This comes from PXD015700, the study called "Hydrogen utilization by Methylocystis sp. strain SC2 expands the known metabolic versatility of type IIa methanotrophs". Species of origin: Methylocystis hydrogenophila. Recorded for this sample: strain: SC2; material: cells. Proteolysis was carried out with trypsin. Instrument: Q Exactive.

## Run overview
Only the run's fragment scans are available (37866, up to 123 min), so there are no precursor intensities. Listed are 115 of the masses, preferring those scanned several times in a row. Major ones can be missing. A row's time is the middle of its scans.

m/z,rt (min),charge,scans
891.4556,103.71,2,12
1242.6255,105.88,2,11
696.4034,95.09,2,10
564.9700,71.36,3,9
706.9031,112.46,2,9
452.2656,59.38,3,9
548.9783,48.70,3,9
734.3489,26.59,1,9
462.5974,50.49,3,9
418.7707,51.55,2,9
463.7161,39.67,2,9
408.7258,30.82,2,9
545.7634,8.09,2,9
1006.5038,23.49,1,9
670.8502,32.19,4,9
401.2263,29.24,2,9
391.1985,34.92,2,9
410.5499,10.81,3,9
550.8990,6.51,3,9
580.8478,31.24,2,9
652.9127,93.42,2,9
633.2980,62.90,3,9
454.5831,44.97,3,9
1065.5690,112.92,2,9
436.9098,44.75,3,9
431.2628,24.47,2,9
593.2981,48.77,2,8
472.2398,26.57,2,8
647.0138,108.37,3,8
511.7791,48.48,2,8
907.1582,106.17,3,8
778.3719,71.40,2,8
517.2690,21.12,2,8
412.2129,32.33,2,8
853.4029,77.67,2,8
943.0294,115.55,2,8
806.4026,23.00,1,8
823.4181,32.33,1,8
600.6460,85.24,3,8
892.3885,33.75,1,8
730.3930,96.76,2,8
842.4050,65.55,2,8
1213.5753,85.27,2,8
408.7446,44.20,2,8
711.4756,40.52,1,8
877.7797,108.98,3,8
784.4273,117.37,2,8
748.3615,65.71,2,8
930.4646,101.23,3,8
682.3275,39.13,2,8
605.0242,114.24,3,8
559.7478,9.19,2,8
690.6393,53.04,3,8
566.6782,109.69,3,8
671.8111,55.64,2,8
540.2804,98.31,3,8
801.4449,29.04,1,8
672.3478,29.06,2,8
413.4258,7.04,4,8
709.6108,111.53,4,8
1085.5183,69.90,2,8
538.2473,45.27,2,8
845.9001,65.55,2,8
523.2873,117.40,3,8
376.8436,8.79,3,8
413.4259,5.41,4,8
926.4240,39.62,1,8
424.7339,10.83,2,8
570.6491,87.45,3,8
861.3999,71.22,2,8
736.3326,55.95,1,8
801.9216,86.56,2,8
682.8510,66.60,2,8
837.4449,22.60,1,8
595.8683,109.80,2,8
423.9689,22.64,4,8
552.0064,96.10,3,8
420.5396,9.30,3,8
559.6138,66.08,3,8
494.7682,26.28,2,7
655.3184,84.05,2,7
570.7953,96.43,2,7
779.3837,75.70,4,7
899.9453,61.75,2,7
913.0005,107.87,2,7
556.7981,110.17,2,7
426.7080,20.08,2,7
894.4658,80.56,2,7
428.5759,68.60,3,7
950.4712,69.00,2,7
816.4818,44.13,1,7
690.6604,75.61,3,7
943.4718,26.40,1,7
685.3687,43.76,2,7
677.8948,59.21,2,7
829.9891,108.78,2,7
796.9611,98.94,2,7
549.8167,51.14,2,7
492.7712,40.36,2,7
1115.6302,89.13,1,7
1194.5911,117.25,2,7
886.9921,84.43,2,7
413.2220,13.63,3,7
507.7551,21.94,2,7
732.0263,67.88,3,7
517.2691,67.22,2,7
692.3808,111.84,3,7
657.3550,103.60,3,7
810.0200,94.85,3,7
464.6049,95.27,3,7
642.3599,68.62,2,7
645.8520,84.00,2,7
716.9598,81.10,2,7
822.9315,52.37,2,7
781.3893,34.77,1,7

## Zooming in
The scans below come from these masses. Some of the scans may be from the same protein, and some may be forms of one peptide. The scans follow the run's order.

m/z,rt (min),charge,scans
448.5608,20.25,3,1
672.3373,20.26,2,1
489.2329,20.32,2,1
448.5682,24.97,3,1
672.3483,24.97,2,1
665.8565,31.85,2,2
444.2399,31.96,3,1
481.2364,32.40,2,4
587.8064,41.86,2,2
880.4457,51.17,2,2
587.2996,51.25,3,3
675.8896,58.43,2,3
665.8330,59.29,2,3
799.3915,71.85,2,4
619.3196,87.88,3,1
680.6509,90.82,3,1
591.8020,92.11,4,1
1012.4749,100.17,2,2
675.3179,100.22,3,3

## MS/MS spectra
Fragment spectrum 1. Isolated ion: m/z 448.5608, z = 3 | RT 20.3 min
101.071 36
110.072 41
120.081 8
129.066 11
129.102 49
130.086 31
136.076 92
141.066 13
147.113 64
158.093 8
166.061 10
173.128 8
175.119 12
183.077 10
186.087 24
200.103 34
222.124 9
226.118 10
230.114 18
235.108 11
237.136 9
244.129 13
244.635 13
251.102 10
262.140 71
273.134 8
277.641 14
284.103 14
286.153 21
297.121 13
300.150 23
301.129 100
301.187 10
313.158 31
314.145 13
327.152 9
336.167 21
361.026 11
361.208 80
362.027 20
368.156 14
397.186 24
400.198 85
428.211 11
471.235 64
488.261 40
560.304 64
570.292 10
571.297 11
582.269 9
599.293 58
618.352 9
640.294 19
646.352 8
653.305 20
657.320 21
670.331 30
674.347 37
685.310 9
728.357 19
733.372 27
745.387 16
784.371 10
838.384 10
Labelled peaks: 147.113 is y1 +K | 262.140 is y2 +D | 361.208 is y3 +V | 560.304 is y5 +AQ | 674.347 is y6 +N | 745.387 is y7 +A | 301.129 is b2 +YH | 400.198 is b3 +V | 471.235 is b4 +A | 599.293 is b5 +Q | 300.150 is b5²⁺ | 670.331 is b6 +A | 784.371 is b7 +N | 428.211 is b8²⁺ +A | 129.102 is y1-H2O | 130.086 is y1-NH3 | 244.129 is y2-H2O | 657.320 is y6-NH3 | 728.357 is y7-NH3 | 582.269 is b5-NH3 | 653.305 is b6-NH3 | 327.152 is b6-NH3²⁺ | 838.384 is b8-NH3 | 273.134 is a2 | 571.297 is a5 | 158.093 is int. AN-CO | 186.087 is int. AN | 200.103 is int. AQ | 237.136 is int. HV | 314.145 is int. QAN | 101.071 is imm(Q) | 110.072 is imm(H) | 136.076 is imm(Y)
Best candidate: YHVAQANAQVDK
Probability: 99%
Also possible: none found
From: DNA-directed RNA polymerase subunit beta (rpoB, A0ABX6EIZ4, Methylocystis rosea)

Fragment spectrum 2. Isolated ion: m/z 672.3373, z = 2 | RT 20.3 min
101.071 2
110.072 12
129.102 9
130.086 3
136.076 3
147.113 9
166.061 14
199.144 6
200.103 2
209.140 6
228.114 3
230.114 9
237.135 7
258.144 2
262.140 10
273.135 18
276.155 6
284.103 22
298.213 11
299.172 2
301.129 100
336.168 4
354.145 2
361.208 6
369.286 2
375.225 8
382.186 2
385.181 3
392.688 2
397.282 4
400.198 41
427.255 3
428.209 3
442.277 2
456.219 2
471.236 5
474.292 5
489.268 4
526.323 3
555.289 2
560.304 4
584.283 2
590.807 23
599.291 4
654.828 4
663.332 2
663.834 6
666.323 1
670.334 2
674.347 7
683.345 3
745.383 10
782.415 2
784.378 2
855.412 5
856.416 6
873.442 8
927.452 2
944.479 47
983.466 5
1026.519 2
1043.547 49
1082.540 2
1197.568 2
The same neutral mass as scan 1, at another charge and at about the same time. Recurring here: scan 1's b7, b8²⁺, y1, y2, y3, y5, y6 and y7.
Labelled peaks: 147.113 is y1 +K | 262.140 is y2 +D | 361.208 is y3 +V | 489.268 is y4 +Q | 560.304 is y5 +A | 674.347 is y6 +N | 745.383 is y7 +A | 873.442 is y8 +Q | 944.479 is y9 +A | 1043.547 is y10 +V | 590.807 is y11²⁺ +H | 301.129 is b2 +YH | 400.198 is b3 +V | 471.236 is b4 +A | 599.291 is b5 +Q | 670.334 is b6 +A | 784.378 is b7 +N | 392.688 is b7²⁺ | 855.412 is b8 +A | 428.209 is b8²⁺ | 983.466 is b9 +Q | 1082.540 is b10 +V | 1197.568 is b11 +D | 129.102 is y1-H2O | 130.086 is y1-NH3 | 856.416 is y8-NH3 | 927.452 is y9-NH3 | 1026.519 is y10-NH3 | 382.186 is b3-H2O | 273.135 is a2 | 663.332 is precursor-H2O²⁺ | 200.103 is int. AQ | 209.140 is int. HV-CO | 237.135 is int. HV | 299.172 is int. VAQ | 385.181 is int. AQAN | 101.071 is imm(Q) | 110.072 is imm(H) | 136.076 is imm(Y)
Best candidate: YHVAQANAQVDK
Probability: 99%
Also possible: none found
From: DNA-directed RNA polymerase subunit beta (rpoB, A0ABX6EIZ4, Methylocystis rosea)

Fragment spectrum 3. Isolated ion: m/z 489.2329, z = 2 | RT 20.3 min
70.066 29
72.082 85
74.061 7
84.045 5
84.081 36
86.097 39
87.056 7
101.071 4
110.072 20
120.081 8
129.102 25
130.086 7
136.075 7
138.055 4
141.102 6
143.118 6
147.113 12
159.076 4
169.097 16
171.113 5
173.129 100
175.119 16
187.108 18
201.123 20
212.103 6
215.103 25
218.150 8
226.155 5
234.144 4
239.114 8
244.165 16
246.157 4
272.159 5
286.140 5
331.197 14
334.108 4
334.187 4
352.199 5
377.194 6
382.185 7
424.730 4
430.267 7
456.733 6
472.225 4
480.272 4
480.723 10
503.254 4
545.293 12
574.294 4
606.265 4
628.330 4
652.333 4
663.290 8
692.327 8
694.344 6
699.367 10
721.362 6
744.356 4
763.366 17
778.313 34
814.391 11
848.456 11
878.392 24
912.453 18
Labelled peaks: 147.113 is y1 +K | 244.165 is y2 +P | 331.197 is y3 +S | 430.267 is y4 +V | 545.293 is y5 +D | 692.327 is y6 +M(ox) | 763.366 is y7 +A | 382.185 is y7²⁺ | 878.392 is y8 +D | 215.103 is b2 +VD | 286.140 is b3 +A | 129.102 is y1-H2O | 130.086 is y1-NH3 | 226.155 is y2-H2O | 628.330 is y6-CH4SO | 699.367 is y7-CH4SO | 814.391 is y8-CH4SO | 187.108 is a2 | 480.723 is precursor-NH3²⁺ | 334.108 is int. DAM(ox) | 70.066 is imm(P) | 72.082 is imm(V) | 84.081 is imm(K-NH3)
Best candidate: VDAM(ox)DVSPK
Probability: 99%
Also possible: none found
From: DNA-directed RNA polymerase subunit beta (rpoB, A0ABX6EIZ4, Methylocystis rosea)

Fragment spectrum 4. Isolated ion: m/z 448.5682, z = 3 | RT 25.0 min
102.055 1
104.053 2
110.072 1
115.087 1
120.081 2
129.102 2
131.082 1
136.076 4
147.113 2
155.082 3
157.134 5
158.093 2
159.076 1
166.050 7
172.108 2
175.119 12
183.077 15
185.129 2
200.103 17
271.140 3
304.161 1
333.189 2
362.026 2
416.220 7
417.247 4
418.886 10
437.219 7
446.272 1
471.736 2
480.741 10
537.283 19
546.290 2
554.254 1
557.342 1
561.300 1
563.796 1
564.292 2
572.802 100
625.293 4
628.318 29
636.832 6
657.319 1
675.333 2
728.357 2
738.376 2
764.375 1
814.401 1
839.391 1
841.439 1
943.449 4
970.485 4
Labelled peaks: 175.119 is y1 +R | 304.161 is y2 +E | 417.247 is y3 +I | 546.290 is y4 +E | 675.333 is y5 +E | 416.220 is y6²⁺ +R | 480.741 is y7²⁺ +E | 537.283 is y8²⁺ +I | 572.802 is y9²⁺ +A | 636.832 is y10²⁺ +Q | 200.103 is b2 +AQ | 271.140 is b3 +A | 158.093 is y1-NH3 | 657.319 is y5-H2O | 814.401 is y6-NH3 | 943.449 is y7-NH3 | 471.736 is y7-H2O²⁺ | 563.796 is y9-H2O²⁺ | 564.292 is y9-NH3²⁺ | 628.318 is y10-NH3²⁺ | 183.077 is b2-NH3 | 172.108 is a2 | 157.134 is int. AI-CO | 185.129 is int. AI | 102.055 is imm(E)
Best candidate: AQAIEREEIER
Probability: 99%
Also possible: none found
From: DNA-directed RNA polymerase subunit beta (rpoB, A0ABX6EIZ4, Methylocystis rosea)

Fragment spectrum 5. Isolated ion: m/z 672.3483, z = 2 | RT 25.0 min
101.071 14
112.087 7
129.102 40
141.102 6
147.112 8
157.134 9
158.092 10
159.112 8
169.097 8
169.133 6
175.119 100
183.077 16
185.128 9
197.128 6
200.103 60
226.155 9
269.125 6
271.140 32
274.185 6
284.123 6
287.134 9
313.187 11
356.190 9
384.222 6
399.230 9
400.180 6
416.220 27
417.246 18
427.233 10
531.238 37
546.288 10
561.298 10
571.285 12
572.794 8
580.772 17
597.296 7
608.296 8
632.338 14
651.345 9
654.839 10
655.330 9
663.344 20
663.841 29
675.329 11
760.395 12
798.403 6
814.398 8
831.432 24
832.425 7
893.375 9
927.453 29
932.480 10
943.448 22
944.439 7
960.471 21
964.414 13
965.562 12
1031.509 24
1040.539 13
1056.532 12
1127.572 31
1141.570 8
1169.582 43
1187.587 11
The same neutral mass as scan 4, at another charge and at about the same time. Recurring here: scan 4's b2, b3, y1, y3, y4, y5 and y6²⁺.
Labelled peaks: 175.119 is y1 +R | 417.246 is y3 +IE | 546.288 is y4 +E | 675.329 is y5 +E | 831.432 is y6 +R | 416.220 is y6²⁺ | 960.471 is y7 +E | 200.103 is b2 +AQ | 271.140 is b3 +A | 384.222 is b4 +I | 798.403 is b7 +ERE | 927.453 is b8 +E | 1040.539 is b9 +I | 1169.582 is b10 +E | 158.092 is y1-NH3 | 287.134 is y2-NH3 | 399.230 is y3-H2O | 814.398 is y6-NH3 | 943.448 is y7-NH3 | 1056.532 is y8-NH3 | 1127.572 is y9-NH3 | 183.077 is b2-NH3 | 663.344 is precursor-H2O²⁺ | 663.841 is precursor-NH3²⁺ | 157.134 is int. AI-CO | 185.128 is int. AI | 313.187 is int. QAI | 101.071 is imm(Q) | 112.087 is imm(R-NH3)
Best candidate: AQAIEREEIER
Probability: 99%
Also possible: none found
From: DNA-directed RNA polymerase subunit beta (rpoB, A0ABX6EIZ4, Methylocystis rosea)

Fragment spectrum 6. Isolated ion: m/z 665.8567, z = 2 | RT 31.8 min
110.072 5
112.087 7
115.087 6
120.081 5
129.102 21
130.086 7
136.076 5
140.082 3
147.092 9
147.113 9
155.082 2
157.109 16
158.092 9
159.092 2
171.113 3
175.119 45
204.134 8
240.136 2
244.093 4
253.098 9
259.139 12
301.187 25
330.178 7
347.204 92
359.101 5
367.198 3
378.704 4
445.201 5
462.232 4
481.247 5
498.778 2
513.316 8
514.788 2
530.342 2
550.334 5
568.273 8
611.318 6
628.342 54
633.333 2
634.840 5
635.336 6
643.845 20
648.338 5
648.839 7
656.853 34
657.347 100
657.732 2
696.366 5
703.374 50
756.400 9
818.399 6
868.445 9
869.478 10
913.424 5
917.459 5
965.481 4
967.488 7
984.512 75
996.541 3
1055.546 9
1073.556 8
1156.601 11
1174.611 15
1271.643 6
Labelled peaks: 175.119 is y1 +R | 347.204 is y3 +AT | 462.232 is y4 +D | 703.374 is y6 +QI | 818.399 is y7 +D | 917.459 is y8 +V | 1073.556 is y10 +GV | 1174.611 is y11 +T | 513.316 is b5 | 628.342 is b6 +D | 756.400 is b7 +Q | 378.704 is b7²⁺ | 869.478 is b8 +I | 984.512 is b9 +D | 1055.546 is b10 +A | 1156.601 is b11 +T | 157.109 is y1-H2O | 158.092 is y1-NH3 | 259.139 is y2-NH3 | 330.178 is y3-NH3 | 445.201 is y4-NH3 | 611.318 is b6-NH3 | 967.488 is b9-NH3 | 656.853 is precursor-H2O²⁺ | 657.347 is precursor-NH3²⁺ | 244.093 is int. DQ | 112.087 is imm(R-NH3)
Best candidate: RTGVVDQIDATR
Probability: 99%
Also possible: none found
From: DNA-directed RNA polymerase subunit beta (rpoB, A0ABX6EIZ4, Methylocystis rosea)

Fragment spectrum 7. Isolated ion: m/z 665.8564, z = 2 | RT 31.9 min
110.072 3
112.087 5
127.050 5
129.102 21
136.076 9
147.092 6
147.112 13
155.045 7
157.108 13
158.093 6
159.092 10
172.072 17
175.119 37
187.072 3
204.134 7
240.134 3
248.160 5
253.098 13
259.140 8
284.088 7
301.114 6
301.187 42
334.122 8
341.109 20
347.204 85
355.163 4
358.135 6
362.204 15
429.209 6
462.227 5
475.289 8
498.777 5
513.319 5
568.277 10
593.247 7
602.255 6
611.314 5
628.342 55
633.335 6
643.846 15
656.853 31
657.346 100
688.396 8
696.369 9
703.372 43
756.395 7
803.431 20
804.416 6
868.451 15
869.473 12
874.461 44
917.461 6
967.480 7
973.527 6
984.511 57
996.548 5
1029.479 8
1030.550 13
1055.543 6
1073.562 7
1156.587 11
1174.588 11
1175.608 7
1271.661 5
The same precursor as scan 6 and at about the same time. The peaks in common include scan 6's b11, y1, y3, y4, y6, y8, y10 and y11.
Labelled peaks: 175.119 is y1 +R | 347.204 is y3 +AT | 462.227 is y4 +D | 703.372 is y6 +QI | 917.461 is y8 +VD | 1073.562 is y10 +GV | 1174.588 is y11 +T | 513.319 is b5 | 628.342 is b6 +D | 756.395 is b7 +Q | 869.473 is b8 +I | 984.511 is b9 +D | 1055.543 is b10 +A | 1156.587 is b11 +T | 157.108 is y1-H2O | 158.093 is y1-NH3 | 259.140 is y2-NH3 | 611.314 is b6-NH3 | 967.480 is b9-NH3 | 656.853 is precursor-H2O²⁺ | 657.346 is precursor-NH3²⁺ | 187.072 is int. DA | 112.087 is imm(R-NH3)
Best candidate: RTGVVDQIDATR
Probability: 99%
Also possible: none found
From: DNA-directed RNA polymerase subunit beta (rpoB, A0ABX6EIZ4, Methylocystis rosea)

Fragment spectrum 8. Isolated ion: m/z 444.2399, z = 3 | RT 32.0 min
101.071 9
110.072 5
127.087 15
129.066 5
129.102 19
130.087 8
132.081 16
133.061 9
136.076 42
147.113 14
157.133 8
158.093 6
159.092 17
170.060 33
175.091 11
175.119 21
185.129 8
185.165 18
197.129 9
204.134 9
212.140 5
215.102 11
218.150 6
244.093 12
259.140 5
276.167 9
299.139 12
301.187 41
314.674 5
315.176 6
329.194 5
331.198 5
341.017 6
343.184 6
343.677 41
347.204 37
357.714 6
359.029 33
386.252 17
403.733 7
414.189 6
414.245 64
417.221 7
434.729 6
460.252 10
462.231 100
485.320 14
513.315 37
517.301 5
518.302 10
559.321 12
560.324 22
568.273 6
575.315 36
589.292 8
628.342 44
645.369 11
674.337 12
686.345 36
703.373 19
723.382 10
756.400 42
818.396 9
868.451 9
Same neutral mass as scan 7, in a different charge state and at about the same time. The peaks in common include that scan's b5, b6, b7, y1, y3, y4 and y6.
Labelled peaks: 175.119 is y1 +R | 276.167 is y2 +T | 347.204 is y3 +A | 462.231 is y4 +D | 575.315 is y5 +I | 703.373 is y6 +Q | 818.396 is y7 +D | 315.176 is b3 +RTG | 158.093 is b3²⁺ | 414.245 is b4 +V | 513.315 is b5 +V | 628.342 is b6 +D | 314.674 is b6²⁺ | 756.400 is b7 +Q | 259.140 is y2-NH3 | 329.194 is y3-H2O | 686.345 is y6-NH3 | 343.184 is y6-H2O²⁺ | 343.677 is y6-NH3²⁺ | 386.252 is a4 | 485.320 is a5 | 215.102 is int. VD | 244.093 is int. DQ | 101.071 is imm(Q)
Best candidate: RTGVVDQIDATR
Probability: 99%
Also possible: none found
From: DNA-directed RNA polymerase subunit beta (rpoB, A0ABX6EIZ4, Methylocystis rosea)

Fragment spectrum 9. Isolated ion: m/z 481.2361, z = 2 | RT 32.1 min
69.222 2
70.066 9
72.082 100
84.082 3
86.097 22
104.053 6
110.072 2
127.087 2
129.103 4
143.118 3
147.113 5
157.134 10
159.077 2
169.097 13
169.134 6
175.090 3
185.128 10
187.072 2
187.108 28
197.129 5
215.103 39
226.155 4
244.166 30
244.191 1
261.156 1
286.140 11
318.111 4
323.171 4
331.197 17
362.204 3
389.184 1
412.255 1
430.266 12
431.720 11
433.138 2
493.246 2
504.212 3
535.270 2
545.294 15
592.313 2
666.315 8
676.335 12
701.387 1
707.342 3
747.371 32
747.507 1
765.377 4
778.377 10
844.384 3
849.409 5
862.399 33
Relative to scan 3, the neutral mass is about 15.99 Da lighter. Recurring here: that scan's b2, b3, y1, y2, y3, y4 and y5. Shifted by that mass: that scan's y6 to 676.335, y7 to 747.371, y8 to 862.399.
Labelled peaks: 147.113 is y1 +K | 244.166 is y2 +P | 331.197 is y3 +S | 430.266 is y4 +V | 545.294 is y5 +D | 676.335 is y6 +M | 747.371 is y7 +A | 862.399 is y8 +D | 215.103 is b2 +VD | 286.140 is b3 +A | 129.103 is y1-H2O | 226.155 is y2-H2O | 412.255 is y4-H2O | 844.384 is y8-H2O | 187.108 is a2 | 159.077 is int. DA-CO | 187.072 is int. DA | 318.111 is int. DAM | 433.138 is int. DAMD | 70.066 is imm(P) | 72.082 is imm(V) | 84.082 is imm(K-NH3) | 104.053 is imm(M)
Best candidate: VDAMDVSPK
Probability: 99%
Also possible: none found
From: DNA-directed RNA polymerase subunit beta (rpoB, A0ABX6EIZ4, Methylocystis rosea)
Likely interfering peptide: LAADVMTNK/2 at m/z 481.75, with 185.128 is b2 | 261.156 is y2 | 362.204 is y3 | 493.246 is y4 | 592.313 is y5 | 707.342 is y6 | 778.377 is y7 | 849.409 is y8

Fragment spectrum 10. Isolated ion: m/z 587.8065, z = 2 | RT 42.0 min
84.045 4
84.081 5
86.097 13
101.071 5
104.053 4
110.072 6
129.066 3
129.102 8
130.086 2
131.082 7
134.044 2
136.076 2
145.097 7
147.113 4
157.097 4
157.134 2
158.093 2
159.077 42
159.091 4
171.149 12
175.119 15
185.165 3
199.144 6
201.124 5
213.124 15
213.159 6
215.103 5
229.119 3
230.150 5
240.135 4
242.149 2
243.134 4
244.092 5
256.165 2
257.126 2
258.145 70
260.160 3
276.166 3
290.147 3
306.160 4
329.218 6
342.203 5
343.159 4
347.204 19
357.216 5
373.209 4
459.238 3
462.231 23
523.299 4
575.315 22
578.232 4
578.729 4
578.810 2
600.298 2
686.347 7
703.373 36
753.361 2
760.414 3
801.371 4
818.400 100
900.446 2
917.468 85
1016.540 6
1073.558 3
Relative to scan 8, this peptide measures about 156.10 Da lighter. Shared peaks include scan 8's y1, y2, y3, y4, y5, y6 and y7. Shifted by that mass: that scan's b3 to 159.077 (b2 here), b4 to 258.145 (b3 here), b5 to 357.216 (b4 here), b7 to 600.298 (b6 here).
Labelled peaks: 175.119 is y1 +R | 276.166 is y2 +T | 347.204 is y3 +A | 462.231 is y4 +D | 575.315 is y5 +I | 703.373 is y6 +Q | 818.400 is y7 +D | 917.468 is y8 +V | 459.238 is y8²⁺ | 1016.540 is y9 +V | 1073.558 is y10 +G | 159.077 is b2 +TG | 258.145 is b3 +V | 357.216 is b4 +V | 600.298 is b6 +DQ | 158.093 is y1-NH3 | 686.347 is y6-NH3 | 801.371 is y7-NH3 | 900.446 is y8-NH3 | 240.135 is b3-H2O | 131.082 is a2 | 230.150 is a3 | 329.218 is a4 | 129.102 is int. GV-CO | 157.097 is int. GV | 171.149 is int. VV-CO | 199.144 is int. VV | 201.124 is int. ID-CO | 215.103 is int. VD | 229.119 is int. ID | 242.149 is int. QI | 244.092 is int. DQ | 256.165 is int. GVV | 343.159 is int. VDQ | 84.045 is imm(Q-NH3) | 86.097 is imm(L/I) | 101.071 is imm(Q)
Best candidate: TGVVDQIDATR
Probability: 99%
Also possible: none found
From: DNA-directed RNA polymerase subunit beta (rpoB, A0ABX6EIZ4, Methylocystis rosea)

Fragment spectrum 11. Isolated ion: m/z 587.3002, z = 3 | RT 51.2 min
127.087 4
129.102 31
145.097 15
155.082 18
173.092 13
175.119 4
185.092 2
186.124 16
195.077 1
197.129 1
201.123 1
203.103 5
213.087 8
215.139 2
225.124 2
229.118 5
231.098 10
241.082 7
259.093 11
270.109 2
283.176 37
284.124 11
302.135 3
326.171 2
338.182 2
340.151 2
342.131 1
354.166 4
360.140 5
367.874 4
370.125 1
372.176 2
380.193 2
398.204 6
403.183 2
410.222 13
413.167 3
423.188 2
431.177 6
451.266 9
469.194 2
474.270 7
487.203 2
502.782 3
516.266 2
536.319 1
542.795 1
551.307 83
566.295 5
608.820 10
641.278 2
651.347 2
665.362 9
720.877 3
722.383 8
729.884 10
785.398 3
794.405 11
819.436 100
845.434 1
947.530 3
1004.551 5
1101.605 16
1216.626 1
Labelled peaks: 175.119 is y1 +R | 338.182 is y2 +Y | 451.266 is y3 +I | 566.295 is y4 +D | 665.362 is y5 +V | 722.383 is y6 +G | 819.436 is y7 +P | 410.222 is y7²⁺ | 947.530 is y8 +K | 474.270 is y8²⁺ | 1004.551 is y9 +G | 502.782 is y9²⁺ | 1101.605 is y10 +P | 551.307 is y10²⁺ | 1216.626 is y11 +D | 608.820 is y11²⁺ | 729.884 is y13²⁺ +EL | 794.405 is y14²⁺ +E | 173.092 is b2 +AT | 302.135 is b3 +E | 431.177 is b4 +E | 542.795 is y10-NH3²⁺ | 720.877 is y13-H2O²⁺ | 785.398 is y14-H2O²⁺ | 155.082 is b2-H2O | 284.124 is b3-H2O | 413.167 is b4-H2O | 641.278 is b6-H2O | 145.097 is a2 | 403.183 is a4 | 185.092 is int. DP-CO | 186.124 is int. GK | 201.123 is int. LD-CO | 203.103 is int. TE-CO | 213.087 is int. DP | 229.118 is int. LD | 231.098 is int. TE | 241.082 is int. EE-H2O | 259.093 is int. EE | 270.109 is int. DPG | 283.176 is int. PGK | 326.171 is int. LDP | 342.131 is int. TEE-H2O | 354.166 is int. EEL-H2O | 360.140 is int. TEE | 372.176 is int. EEL | 398.204 is int. DPGK | 487.203 is int. EELD | 536.319 is int. PGKPGV
Best candidate: ATEELDPGKPGVDIYR
Probability: 99%
Also possible: none found
From: DNA-directed RNA polymerase subunit beta (rpoB, A0ABX6EIZ4, Methylocystis rosea)

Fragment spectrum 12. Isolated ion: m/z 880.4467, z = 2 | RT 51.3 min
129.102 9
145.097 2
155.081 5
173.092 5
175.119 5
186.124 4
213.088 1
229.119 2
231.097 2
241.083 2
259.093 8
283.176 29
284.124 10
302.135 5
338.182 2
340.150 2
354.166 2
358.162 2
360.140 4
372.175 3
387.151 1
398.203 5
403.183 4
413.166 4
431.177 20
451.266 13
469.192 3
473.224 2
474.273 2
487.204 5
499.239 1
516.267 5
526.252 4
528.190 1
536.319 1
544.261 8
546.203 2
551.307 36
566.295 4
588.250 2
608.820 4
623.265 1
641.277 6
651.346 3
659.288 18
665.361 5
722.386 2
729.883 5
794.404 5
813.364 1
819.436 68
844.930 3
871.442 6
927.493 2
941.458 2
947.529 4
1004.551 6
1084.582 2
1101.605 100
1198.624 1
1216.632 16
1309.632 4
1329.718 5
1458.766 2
The same neutral mass as scan 11, in a different charge state and at about the same time. The peaks in common include that scan's y8²⁺, y9, y10, y10²⁺, y11, y11²⁺, y13²⁺ and y14²⁺.
Labelled peaks: 175.119 is y1 +R | 338.182 is y2 +Y | 451.266 is y3 +I | 566.295 is y4 +D | 665.361 is y5 +V | 722.386 is y6 +G | 819.436 is y7 +P | 947.529 is y8 +K | 474.273 is y8²⁺ | 1004.551 is y9 +G | 1101.605 is y10 +P | 551.307 is y10²⁺ | 1216.632 is y11 +D | 608.820 is y11²⁺ | 1329.718 is y12 +L | 1458.766 is y13 +E | 729.883 is y13²⁺ | 794.404 is y14²⁺ +E | 844.930 is y15²⁺ +T | 173.092 is b2 +AT | 302.135 is b3 +E | 431.177 is b4 +E | 544.261 is b5 +L | 659.288 is b6 +D | 813.364 is b8 +PG | 941.458 is b9 +K | 1309.632 is b13 | 1084.582 is y10-NH3 | 1198.624 is y11-H2O | 155.081 is b2-H2O | 284.124 is b3-H2O | 413.166 is b4-H2O | 526.252 is b5-H2O | 641.277 is b6-H2O | 145.097 is a2 | 403.183 is a4 | 516.267 is a5 | 871.442 is precursor-H2O²⁺ | 186.124 is int. GK | 213.088 is int. DP | 229.119 is int. LD | 231.097 is int. TE | 241.083 is int. EE-H2O | 259.093 is int. EE | 283.176 is int. PGK | 340.150 is int. ELD-H2O | 354.166 is int. EEL-H2O | 358.162 is int. ELD | 360.140 is int. TEE | 372.175 is int. EEL | 398.203 is int. DPGK | 473.224 is int. TEEL | 487.204 is int. EELD | 536.319 is int. PGKPGV
Best candidate: ATEELDPGKPGVDIYR
Probability: 99%
Also possible: none found
From: DNA-directed RNA polymerase subunit beta (rpoB, A0ABX6EIZ4, Methylocystis rosea)

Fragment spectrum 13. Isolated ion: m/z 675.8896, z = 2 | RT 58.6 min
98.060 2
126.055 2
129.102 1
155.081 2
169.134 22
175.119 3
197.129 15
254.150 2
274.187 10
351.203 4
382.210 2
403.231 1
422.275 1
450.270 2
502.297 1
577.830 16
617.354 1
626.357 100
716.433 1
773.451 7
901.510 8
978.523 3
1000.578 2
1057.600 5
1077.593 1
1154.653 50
Labelled peaks: 175.119 is y1 +R | 274.187 is y2 +V | 403.231 is y3 +E | 502.297 is y4 +V | 716.433 is y6 +TI | 773.451 is y7 +G | 901.510 is y8 +Q | 1000.578 is y9 +V | 1057.600 is y10 +G | 1154.653 is y11 +P | 577.830 is y11²⁺ | 626.357 is y12²⁺ +P | 197.129 is b2 +VP | 351.203 is b4 +PG | 450.270 is b5 +V | 1077.593 is b11 | 617.354 is y12-H2O²⁺ | 169.134 is a2 | 422.275 is a5 | 155.081 is int. PG | 254.150 is int. PGV | 382.210 is int. PGVQ
Best candidate: VPPGVQGTIVEVR
Probability: 99%
Also possible: none found
From: DNA-directed RNA polymerase subunit beta (rpoB, A0ABX6EIZ4, Methylocystis rosea)

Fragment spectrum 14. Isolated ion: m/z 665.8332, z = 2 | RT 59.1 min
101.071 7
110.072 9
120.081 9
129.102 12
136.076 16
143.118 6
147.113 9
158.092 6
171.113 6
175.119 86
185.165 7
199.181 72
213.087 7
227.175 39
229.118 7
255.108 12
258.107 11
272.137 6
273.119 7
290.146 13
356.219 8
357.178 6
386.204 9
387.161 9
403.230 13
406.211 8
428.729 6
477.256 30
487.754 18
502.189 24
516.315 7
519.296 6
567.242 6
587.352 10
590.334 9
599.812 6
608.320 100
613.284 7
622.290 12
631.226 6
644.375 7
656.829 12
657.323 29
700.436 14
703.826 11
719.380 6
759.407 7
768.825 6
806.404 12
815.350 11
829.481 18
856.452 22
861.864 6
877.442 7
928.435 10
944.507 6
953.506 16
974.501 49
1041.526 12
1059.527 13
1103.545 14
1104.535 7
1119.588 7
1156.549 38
Labelled peaks: 175.119 is y1 +R | 290.146 is y2 +D | 403.230 is y3 +L | 516.315 is y4 +I | 587.352 is y5 +A | 700.436 is y6 +L | 829.481 is y7 +E | 944.507 is y8 +D | 1059.527 is y9 +D | 608.320 is y10²⁺ +R | 272.137 is b2 +DR | 387.161 is b3 +D | 502.189 is b4 +D | 631.226 is b5 +E | 815.350 is b7 +LA | 928.435 is b8 +I | 1041.526 is b9 +L | 1156.549 is b10 +D | 158.092 is y1-NH3 | 273.119 is y2-NH3 | 386.204 is y3-NH3 | 599.812 is y10-NH3²⁺ | 255.108 is b2-NH3 | 656.829 is precursor-H2O²⁺ | 657.323 is precursor-NH3²⁺ | 199.181 is int. IL-CO | 227.175 is int. IL | 229.118 is int. LD
Best candidate: DRDDELAILDR
Probability: 99%
Also possible: none found
From: DNA-directed RNA polymerase subunit beta (rpoB, A0ABX6EIZ4, Methylocystis rosea)

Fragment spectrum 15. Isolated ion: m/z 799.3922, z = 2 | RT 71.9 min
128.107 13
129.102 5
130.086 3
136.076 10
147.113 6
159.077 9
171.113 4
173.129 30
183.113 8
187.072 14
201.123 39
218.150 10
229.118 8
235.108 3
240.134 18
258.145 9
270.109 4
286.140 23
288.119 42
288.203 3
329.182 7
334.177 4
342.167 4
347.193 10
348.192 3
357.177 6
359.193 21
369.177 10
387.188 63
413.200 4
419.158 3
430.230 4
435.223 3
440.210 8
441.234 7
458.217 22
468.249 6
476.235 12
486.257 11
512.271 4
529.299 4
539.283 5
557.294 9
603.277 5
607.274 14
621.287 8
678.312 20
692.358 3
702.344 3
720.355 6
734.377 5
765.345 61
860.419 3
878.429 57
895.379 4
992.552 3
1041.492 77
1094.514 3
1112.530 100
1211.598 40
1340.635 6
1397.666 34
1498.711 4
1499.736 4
Labelled peaks: 147.113 is y1 +K | 218.150 is y2 +A | 347.193 is y3 +E | 476.235 is y4 +E | 607.274 is y5 +M | 678.312 is y6 +A | 765.345 is y7 +S | 878.429 is y8 +L | 1041.492 is y9 +Y | 1112.530 is y10 +A | 1211.598 is y11 +V | 1340.635 is y12 +E | 1397.666 is y13 +G | 1498.711 is y14 +T | 201.123 is b2 +VT | 258.145 is b3 +G | 387.188 is b4 +E | 486.257 is b5 +V | 557.294 is b6 +A | 720.355 is b7 +Y | 129.102 is y1-H2O | 130.086 is y1-NH3 | 329.182 is y3-H2O | 860.419 is y8-H2O | 1094.514 is y10-H2O | 183.113 is b2-H2O | 240.134 is b3-H2O | 369.177 is b4-H2O | 468.249 is b5-H2O | 539.283 is b6-H2O | 702.344 is b7-H2O | 173.129 is a2 | 359.193 is a4 | 529.299 is a6 | 692.358 is a7 | 159.077 is int. TG | 171.113 is int. VA | 187.072 is int. GE | 229.118 is int. EV | 235.108 is int. AY | 270.109 is int. TGE-H2O | 286.140 is int. GEV | 288.119 is int. TGE | 334.177 is int. VAY | 348.192 is int. AYL | 357.177 is int. GEVA | 419.158 is int. SAME | 435.223 is int. AYLS | 136.076 is imm(Y)
Best candidate: VTGEVAYLSAMEEAK
Probability: 99%
Also possible: none found
From: DNA-directed RNA polymerase subunit beta (rpoB, A0ABX6EIZ4, Methylocystis rosea)

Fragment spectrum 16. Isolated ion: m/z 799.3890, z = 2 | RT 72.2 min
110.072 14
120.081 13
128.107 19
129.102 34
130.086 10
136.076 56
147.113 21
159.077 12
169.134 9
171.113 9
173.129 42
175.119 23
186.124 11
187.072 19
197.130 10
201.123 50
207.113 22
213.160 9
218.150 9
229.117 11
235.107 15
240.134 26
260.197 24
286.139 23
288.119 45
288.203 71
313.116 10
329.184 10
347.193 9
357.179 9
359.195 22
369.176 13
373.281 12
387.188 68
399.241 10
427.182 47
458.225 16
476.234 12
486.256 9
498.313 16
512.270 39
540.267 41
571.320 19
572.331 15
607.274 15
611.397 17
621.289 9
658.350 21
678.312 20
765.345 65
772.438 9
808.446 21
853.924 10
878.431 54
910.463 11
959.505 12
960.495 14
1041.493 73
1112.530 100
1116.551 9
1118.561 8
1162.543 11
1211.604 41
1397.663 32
The same precursor as scan 15 and at about the same time. Recurring here: that scan's y5, y6, y7, y8, y9, y10, y11 and y13.
Labelled peaks: 147.113 is y1 +K | 218.150 is y2 +A | 347.193 is y3 +E | 476.234 is y4 +E | 607.274 is y5 +M | 678.312 is y6 +A | 765.345 is y7 +S | 878.431 is y8 +L | 1041.493 is y9 +Y | 1112.530 is y10 +A | 1211.604 is y11 +V | 1397.663 is y13 +GE | 201.123 is b2 +VT | 387.188 is b4 +GE | 486.256 is b5 +V | 129.102 is y1-H2O | 130.086 is y1-NH3 | 329.184 is y3-H2O | 458.225 is y4-H2O | 240.134 is b3-H2O | 369.176 is b4-H2O | 173.129 is a2 | 359.195 is a4 | 159.077 is int. TG | 171.113 is int. VA | 187.072 is int. GE | 207.113 is int. AY-CO | 229.117 is int. EV | 235.107 is int. AY | 286.139 is int. GEV | 288.119 is int. TGE | 357.179 is int. GEVA | 136.076 is imm(Y)
Best candidate: VTGEVAYLSAMEEAK
Probability: 99%
Also possible: none found
From: DNA-directed RNA polymerase subunit beta (rpoB, A0ABX6EIZ4, Methylocystis rosea)

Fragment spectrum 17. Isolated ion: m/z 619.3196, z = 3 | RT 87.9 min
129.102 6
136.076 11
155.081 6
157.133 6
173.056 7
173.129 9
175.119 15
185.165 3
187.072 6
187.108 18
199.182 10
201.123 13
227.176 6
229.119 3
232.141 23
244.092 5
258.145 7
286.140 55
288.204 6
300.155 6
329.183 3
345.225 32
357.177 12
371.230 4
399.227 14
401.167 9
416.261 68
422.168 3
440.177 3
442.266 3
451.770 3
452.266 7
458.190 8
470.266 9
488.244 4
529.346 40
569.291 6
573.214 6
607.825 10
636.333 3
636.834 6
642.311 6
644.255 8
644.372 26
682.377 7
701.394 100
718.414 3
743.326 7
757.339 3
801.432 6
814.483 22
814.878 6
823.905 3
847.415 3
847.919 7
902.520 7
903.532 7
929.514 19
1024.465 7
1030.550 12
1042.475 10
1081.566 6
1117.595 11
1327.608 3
Labelled peaks: 175.119 is y1 +R | 232.141 is y2 +G | 345.225 is y3 +L | 416.261 is y4 +A | 529.346 is y5 +L | 644.372 is y6 +D | 701.394 is y7 +G | 814.483 is y8 +L | 929.514 is y9 +D | 1030.550 is y10 +T | 1117.595 is y11 +S | 607.825 is y12²⁺ +P | 636.333 is y13²⁺ +G | 173.056 is b2 +GD | 286.140 is b3 +I | 399.227 is b4 +I | 470.266 is b5 +A | 642.311 is b7 +DG | 1042.475 is b11 | 1327.608 is b14 +LGD | 1024.465 is b11-H2O | 258.145 is a3 | 371.230 is a4 | 442.266 is a5 | 155.081 is int. GP | 187.072 is int. AD | 199.182 is int. II-CO | 201.123 is int. DI-CO | 227.176 is int. II | 229.119 is int. DI | 244.092 is int. ADG | 300.155 is int. IAD | 357.177 is int. IADG | 401.167 is int. PSTD
Best candidate: GDIIADGPSTDLGDLALGR
Probability: 99%
Also possible: none found
From: DNA-directed RNA polymerase subunit beta (rpoB, A0ABX6EIZ4, Methylocystis rosea)

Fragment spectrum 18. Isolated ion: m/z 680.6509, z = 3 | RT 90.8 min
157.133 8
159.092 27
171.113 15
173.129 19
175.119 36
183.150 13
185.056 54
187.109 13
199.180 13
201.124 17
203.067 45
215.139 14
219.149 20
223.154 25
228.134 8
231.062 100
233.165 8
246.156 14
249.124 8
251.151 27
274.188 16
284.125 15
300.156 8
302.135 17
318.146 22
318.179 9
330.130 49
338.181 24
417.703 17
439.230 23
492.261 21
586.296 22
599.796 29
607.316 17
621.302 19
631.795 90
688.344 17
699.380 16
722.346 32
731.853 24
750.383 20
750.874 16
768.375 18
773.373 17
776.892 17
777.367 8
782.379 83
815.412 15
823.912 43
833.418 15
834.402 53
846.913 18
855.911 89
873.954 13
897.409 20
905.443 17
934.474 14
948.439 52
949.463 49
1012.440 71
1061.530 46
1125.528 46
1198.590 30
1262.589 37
Labelled peaks: 175.119 is y1 +R | 246.156 is y2 +A | 492.261 is y4 +VM(ox) | 621.302 is y5 +E | 768.375 is y6 +F | 897.409 is y7 +E | 1012.440 is y8 +D | 1125.528 is y9 +I | 1262.589 is y10 +H | 631.795 is y10²⁺ | 688.344 is y11²⁺ +I | 731.853 is y12²⁺ +S | 782.379 is y13²⁺ +T | 855.911 is y14²⁺ +F | 905.443 is y15²⁺ +V | 231.062 is b2 +DD | 330.130 is b3 +V | 833.418 is y7-CH4SO | 948.439 is y8-CH4SO | 1061.530 is y9-CH4SO | 1198.590 is y10-CH4SO | 599.796 is y10-CH4SO²⁺ | 750.383 is y13-CH4SO²⁺ | 773.373 is y13-H2O²⁺ | 823.912 is y14-CH4SO²⁺ | 846.913 is y14-H2O²⁺ | 203.067 is a2 | 302.135 is a3 | 173.129 is int. SI-CO | 201.124 is int. SI | 223.154 is int. IH-CO | 249.124 is int. FT | 251.151 is int. IH | 318.146 is int. VM(ox)A | 338.181 is int. SIH | 439.230 is int. TSIH
Best candidate: DDVFTSIHIDEFEVM(ox)AR
Probability: 99%
Also possible: none found
From: DNA-directed RNA polymerase subunit beta (rpoB, A0ABX6EIZ4, Methylocystis rosea)

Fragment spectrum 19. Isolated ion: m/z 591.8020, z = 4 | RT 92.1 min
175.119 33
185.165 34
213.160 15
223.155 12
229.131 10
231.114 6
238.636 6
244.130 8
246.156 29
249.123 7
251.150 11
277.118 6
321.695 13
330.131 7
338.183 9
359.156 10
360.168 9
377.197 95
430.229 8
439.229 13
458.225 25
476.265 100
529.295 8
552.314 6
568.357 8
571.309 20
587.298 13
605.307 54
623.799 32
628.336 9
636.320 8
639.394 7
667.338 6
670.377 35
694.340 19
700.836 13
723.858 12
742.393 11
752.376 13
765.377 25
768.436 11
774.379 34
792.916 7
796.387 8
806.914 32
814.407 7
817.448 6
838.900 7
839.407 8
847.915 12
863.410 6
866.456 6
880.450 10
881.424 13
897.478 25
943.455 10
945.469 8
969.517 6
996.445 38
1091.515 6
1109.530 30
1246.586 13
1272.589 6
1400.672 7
Labelled peaks: 175.119 is y1 +R | 246.156 is y2 +A | 377.197 is y3 +M | 476.265 is y4 +V | 238.636 is y4²⁺ | 605.307 is y5 +E | 752.376 is y6 +F | 881.424 is y7 +E | 996.445 is y8 +D | 1109.530 is y9 +I | 1246.586 is y10 +H | 623.799 is y10²⁺ | 723.858 is y12²⁺ +SI | 774.379 is y13²⁺ +T | 847.915 is y14²⁺ +F | 213.160 is b2 +IV | 571.309 is b5 +KDD | 670.377 is b6 +V | 817.448 is b7 +F | 628.336 is b11²⁺ | 742.393 is b13²⁺ +ID | 806.914 is b14²⁺ +E | 880.450 is b15²⁺ +F | 587.298 is b15³⁺ | 229.131 is y2-NH3 | 360.168 is y3-NH3 | 863.410 is y7-H2O | 1091.515 is y9-H2O | 765.377 is y13-H2O²⁺ | 839.407 is y14-NH3²⁺ | 185.165 is a2 | 223.155 is int. IH-CO | 231.114 is int. VM | 244.130 is int. KD | 249.123 is int. FT | 251.150 is int. IH | 277.118 is int. EF | 330.131 is int. DDV | 338.183 is int. SIH | 359.156 is int. KDD | 439.229 is int. TSIH | 458.225 is int. VKDD
Best candidate: IVKDDVFTSIHIDEFEVMAR
Probability: 99%
Also possible: none found
From: DNA-directed RNA polymerase subunit beta (rpoB, A0ABX6EIZ4, Methylocystis rosea)

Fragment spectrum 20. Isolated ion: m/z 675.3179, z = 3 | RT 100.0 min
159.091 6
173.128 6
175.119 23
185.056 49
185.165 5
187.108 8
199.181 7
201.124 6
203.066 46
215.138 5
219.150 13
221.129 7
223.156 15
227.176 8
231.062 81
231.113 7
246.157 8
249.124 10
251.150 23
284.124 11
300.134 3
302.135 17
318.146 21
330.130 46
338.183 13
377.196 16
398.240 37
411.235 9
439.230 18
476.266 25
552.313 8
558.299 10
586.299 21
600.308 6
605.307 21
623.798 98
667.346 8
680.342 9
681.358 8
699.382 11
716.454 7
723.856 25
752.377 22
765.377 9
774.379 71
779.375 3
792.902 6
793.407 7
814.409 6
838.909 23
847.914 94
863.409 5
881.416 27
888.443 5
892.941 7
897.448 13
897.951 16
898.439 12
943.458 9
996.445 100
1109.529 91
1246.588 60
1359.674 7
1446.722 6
Relative to scan 18, the neutral mass is about 16.00 Da lighter. Recurring here: scan 18's b2, b3, y1 and y2. Moved by the same mass: scan 18's y4 to 476.266, y5 to 605.307, y6 to 752.377, y7 to 881.416, y8 to 996.445.
Labelled peaks: 175.119 is y1 +R | 246.157 is y2 +A | 377.196 is y3 +M | 476.266 is y4 +V | 605.307 is y5 +E | 752.377 is y6 +F | 881.416 is y7 +E | 996.445 is y8 +D | 1109.529 is y9 +I | 1246.588 is y10 +H | 623.798 is y10²⁺ | 1359.674 is y11 +I | 680.342 is y11²⁺ | 723.856 is y12²⁺ +S | 774.379 is y13²⁺ +T | 847.914 is y14²⁺ +F | 897.448 is y15²⁺ +V | 231.062 is b2 +DD | 330.130 is b3 +V | 863.409 is y7-H2O | 765.377 is y13-H2O²⁺ | 838.909 is y14-H2O²⁺ | 888.443 is y15-H2O²⁺ | 203.066 is a2 | 302.135 is a3 | 173.128 is int. SI-CO | 201.124 is int. SI | 221.129 is int. FT-CO | 223.156 is int. IH-CO | 231.113 is int. FT-H2O | 249.124 is int. FT | 251.150 is int. IH | 338.183 is int. SIH | 439.230 is int. TSIH | 897.951 is y15²⁺ iso1
Best candidate: DDVFTSIHIDEFEVMAR
Probability: 99%
Also possible: none found
From: DNA-directed RNA polymerase subunit beta (rpoB, A0ABX6EIZ4, Methylocystis rosea)

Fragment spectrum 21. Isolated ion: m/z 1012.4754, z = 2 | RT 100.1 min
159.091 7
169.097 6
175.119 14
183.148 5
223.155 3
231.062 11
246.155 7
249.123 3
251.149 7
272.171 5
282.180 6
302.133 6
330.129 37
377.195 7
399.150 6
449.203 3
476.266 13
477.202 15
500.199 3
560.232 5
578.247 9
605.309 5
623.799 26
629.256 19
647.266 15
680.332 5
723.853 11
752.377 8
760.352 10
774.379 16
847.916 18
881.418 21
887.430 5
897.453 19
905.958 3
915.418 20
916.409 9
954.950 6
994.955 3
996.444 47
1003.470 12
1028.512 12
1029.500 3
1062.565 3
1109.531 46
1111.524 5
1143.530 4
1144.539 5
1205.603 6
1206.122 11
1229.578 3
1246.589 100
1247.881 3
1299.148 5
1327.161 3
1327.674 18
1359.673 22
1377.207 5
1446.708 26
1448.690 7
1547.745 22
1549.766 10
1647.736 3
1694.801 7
The same neutral mass as scan 20, in a different charge state and at about the same time. The peaks in common include that scan's y10, y10²⁺, y11, y11²⁺, y12²⁺, y13²⁺, y14²⁺ and y15²⁺.
Labelled peaks: 175.119 is y1 +R | 246.155 is y2 +A | 377.195 is y3 +M | 476.266 is y4 +V | 605.309 is y5 +E | 752.377 is y6 +F | 881.418 is y7 +E | 996.444 is y8 +D | 1109.531 is y9 +I | 1246.589 is y10 +H | 623.799 is y10²⁺ | 1359.673 is y11 +I | 680.332 is y11²⁺ | 1446.708 is y12 +S | 723.853 is y12²⁺ | 1547.745 is y13 +T | 774.379 is y13²⁺ | 1694.801 is y14 +F | 847.916 is y14²⁺ | 897.453 is y15²⁺ +V | 954.950 is y16²⁺ +D | 231.062 is b2 +DD | 330.129 is b3 +V | 477.202 is b4 +F | 578.247 is b5 +T | 915.418 is b8 +SIH | 1028.512 is b9 +I | 1143.530 is b10 +D | 1647.736 is b14 | 1229.578 is y10-NH3 | 560.232 is b5-H2O | 647.266 is b6-H2O | 760.352 is b7-H2O | 449.203 is b8-H2O²⁺ | 916.409 is b16-H2O²⁺ | 302.133 is a3 | 887.430 is a8 | 1003.470 is precursor-H2O²⁺ | 223.155 is int. IH-CO | 249.123 is int. FT | 251.149 is int. IH | 1144.539 is b10 iso1
Best candidate: DDVFTSIHIDEFEVMAR
Probability: 99%
Also possible: none found
From: DNA-directed RNA polymerase subunit beta (rpoB, A0ABX6EIZ4, Methylocystis rosea)

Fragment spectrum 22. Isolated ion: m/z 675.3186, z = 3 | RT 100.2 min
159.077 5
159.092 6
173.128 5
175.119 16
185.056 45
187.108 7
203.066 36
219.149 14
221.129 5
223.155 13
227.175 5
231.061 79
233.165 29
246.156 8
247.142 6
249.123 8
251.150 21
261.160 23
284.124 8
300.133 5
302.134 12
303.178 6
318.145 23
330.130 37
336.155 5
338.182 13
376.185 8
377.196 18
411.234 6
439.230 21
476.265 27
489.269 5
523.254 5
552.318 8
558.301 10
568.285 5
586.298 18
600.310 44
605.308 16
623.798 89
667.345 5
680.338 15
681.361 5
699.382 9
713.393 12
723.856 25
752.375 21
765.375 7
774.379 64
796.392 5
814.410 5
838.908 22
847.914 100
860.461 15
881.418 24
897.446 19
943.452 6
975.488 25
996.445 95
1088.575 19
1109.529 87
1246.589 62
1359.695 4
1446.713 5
The same precursor as scan 20 and at about the same time. Recurring here: that scan's y9, y10, y10²⁺, y11²⁺, y12²⁺, y13²⁺, y14²⁺ and y15²⁺.
Labelled peaks: 175.119 is y1 +R | 246.156 is y2 +A | 377.196 is y3 +M | 476.265 is y4 +V | 605.308 is y5 +E | 752.375 is y6 +F | 881.418 is y7 +E | 996.445 is y8 +D | 1109.529 is y9 +I | 1246.589 is y10 +H | 623.798 is y10²⁺ | 680.338 is y11²⁺ +I | 1446.713 is y12 +S | 723.856 is y12²⁺ | 774.379 is y13²⁺ +T | 847.914 is y14²⁺ +F | 897.446 is y15²⁺ +V | 231.061 is b2 +DD | 330.130 is b3 +V | 765.375 is y13-H2O²⁺ | 838.908 is y14-H2O²⁺ | 203.066 is a2 | 302.134 is a3 | 219.149 is int. VF-CO | 221.129 is int. FT-CO | 223.155 is int. IH-CO | 247.142 is int. VF | 249.123 is int. FT | 251.150 is int. IH | 318.145 is int. FTS-H2O | 336.155 is int. FTS | 338.182 is int. SIH | 376.185 is int. FEV | 439.230 is int. TSIH
Best candidate: DDVFTSIHIDEFEVMAR
Probability: 99%
Also possible: none found
From: DNA-directed RNA polymerase subunit beta (rpoB, A0ABX6EIZ4, Methylocystis rosea)

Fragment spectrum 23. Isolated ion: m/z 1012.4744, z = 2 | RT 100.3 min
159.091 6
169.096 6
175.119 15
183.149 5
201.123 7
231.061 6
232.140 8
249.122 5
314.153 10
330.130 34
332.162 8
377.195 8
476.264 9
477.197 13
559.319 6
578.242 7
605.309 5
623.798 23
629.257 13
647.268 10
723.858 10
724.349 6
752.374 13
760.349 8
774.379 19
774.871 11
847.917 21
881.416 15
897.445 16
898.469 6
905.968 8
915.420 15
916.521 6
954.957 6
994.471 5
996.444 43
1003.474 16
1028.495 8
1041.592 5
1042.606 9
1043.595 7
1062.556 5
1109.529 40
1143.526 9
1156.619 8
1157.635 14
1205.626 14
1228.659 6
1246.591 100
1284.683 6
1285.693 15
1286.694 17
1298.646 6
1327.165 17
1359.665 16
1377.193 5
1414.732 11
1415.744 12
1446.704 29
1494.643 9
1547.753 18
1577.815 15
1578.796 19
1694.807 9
Same neutral mass as scan 22, in a different charge state and at about the same time. Shared peaks include scan 22's y9, y10, y10²⁺, y12, y12²⁺, y13²⁺, y14²⁺ and y15²⁺.
Labelled peaks: 175.119 is y1 +R | 377.195 is y3 +MA | 476.264 is y4 +V | 605.309 is y5 +E | 752.374 is y6 +F | 881.416 is y7 +E | 996.444 is y8 +D | 1109.529 is y9 +I | 1246.591 is y10 +H | 623.798 is y10²⁺ | 1359.665 is y11 +I | 1446.704 is y12 +S | 723.858 is y12²⁺ | 1547.753 is y13 +T | 774.379 is y13²⁺ | 1694.807 is y14 +F | 847.917 is y14²⁺ | 897.445 is y15²⁺ +V | 954.957 is y16²⁺ +D | 231.061 is b2 +DD | 330.130 is b3 +V | 477.197 is b4 +F | 578.242 is b5 +T | 915.420 is b8 +SIH | 1028.495 is b9 +I | 1143.526 is b10 +D | 647.268 is b6-H2O | 760.349 is b7-H2O | 1003.474 is precursor-H2O²⁺ | 201.123 is int. SI | 249.122 is int. FT
Best candidate: DDVFTSIHIDEFEVMAR
Probability: 99%
Also possible: none found
From: DNA-directed RNA polymerase subunit beta (rpoB, A0ABX6EIZ4, Methylocystis rosea)

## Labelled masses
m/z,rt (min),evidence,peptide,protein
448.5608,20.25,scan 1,YHVAQANAQVDK,rpoB
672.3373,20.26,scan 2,YHVAQANAQVDK,rpoB
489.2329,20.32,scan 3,VDAM(ox)DVSPK,rpoB
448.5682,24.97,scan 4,AQAIEREEIER,rpoB
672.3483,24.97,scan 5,AQAIEREEIER,rpoB
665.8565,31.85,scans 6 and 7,RTGVVDQIDATR,rpoB
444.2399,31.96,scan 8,RTGVVDQIDATR,rpoB
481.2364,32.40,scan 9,VDAMDVSPK,rpoB
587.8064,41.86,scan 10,TGVVDQIDATR,rpoB
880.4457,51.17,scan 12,ATEELDPGKPGVDIYR,rpoB
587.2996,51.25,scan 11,ATEELDPGKPGVDIYR,rpoB
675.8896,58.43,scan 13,VPPGVQGTIVEVR,rpoB
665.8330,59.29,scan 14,DRDDELAILDR,rpoB
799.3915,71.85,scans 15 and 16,VTGEVAYLSAMEEAK,rpoB
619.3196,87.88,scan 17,GDIIADGPSTDLGDLALGR,rpoB
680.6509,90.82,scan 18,DDVFTSIHIDEFEVM(ox)AR,rpoB
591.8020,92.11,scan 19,IVKDDVFTSIHIDEFEVMAR,rpoB
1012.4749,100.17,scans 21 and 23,DDVFTSIHIDEFEVMAR,rpoB
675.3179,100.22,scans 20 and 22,DDVFTSIHIDEFEVMAR,rpoB

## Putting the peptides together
- Scans 1, 2, 3, 4, 5, 6, 7, 8, 9, 10, 11, 12, 13, 14, 15, 16, 17, 18, 19, 20, 21, 22 and 23: 12 peptides of DNA-directed RNA polymerase subunit beta (rpoB, A0ABX6EIZ4, Methylocystis rosea). These scans cover residues 611-637, 662-670, 732-743, 748-763, 791-809, 833-852, 931-943, 956-966 and 970-980 of its 1378 residues.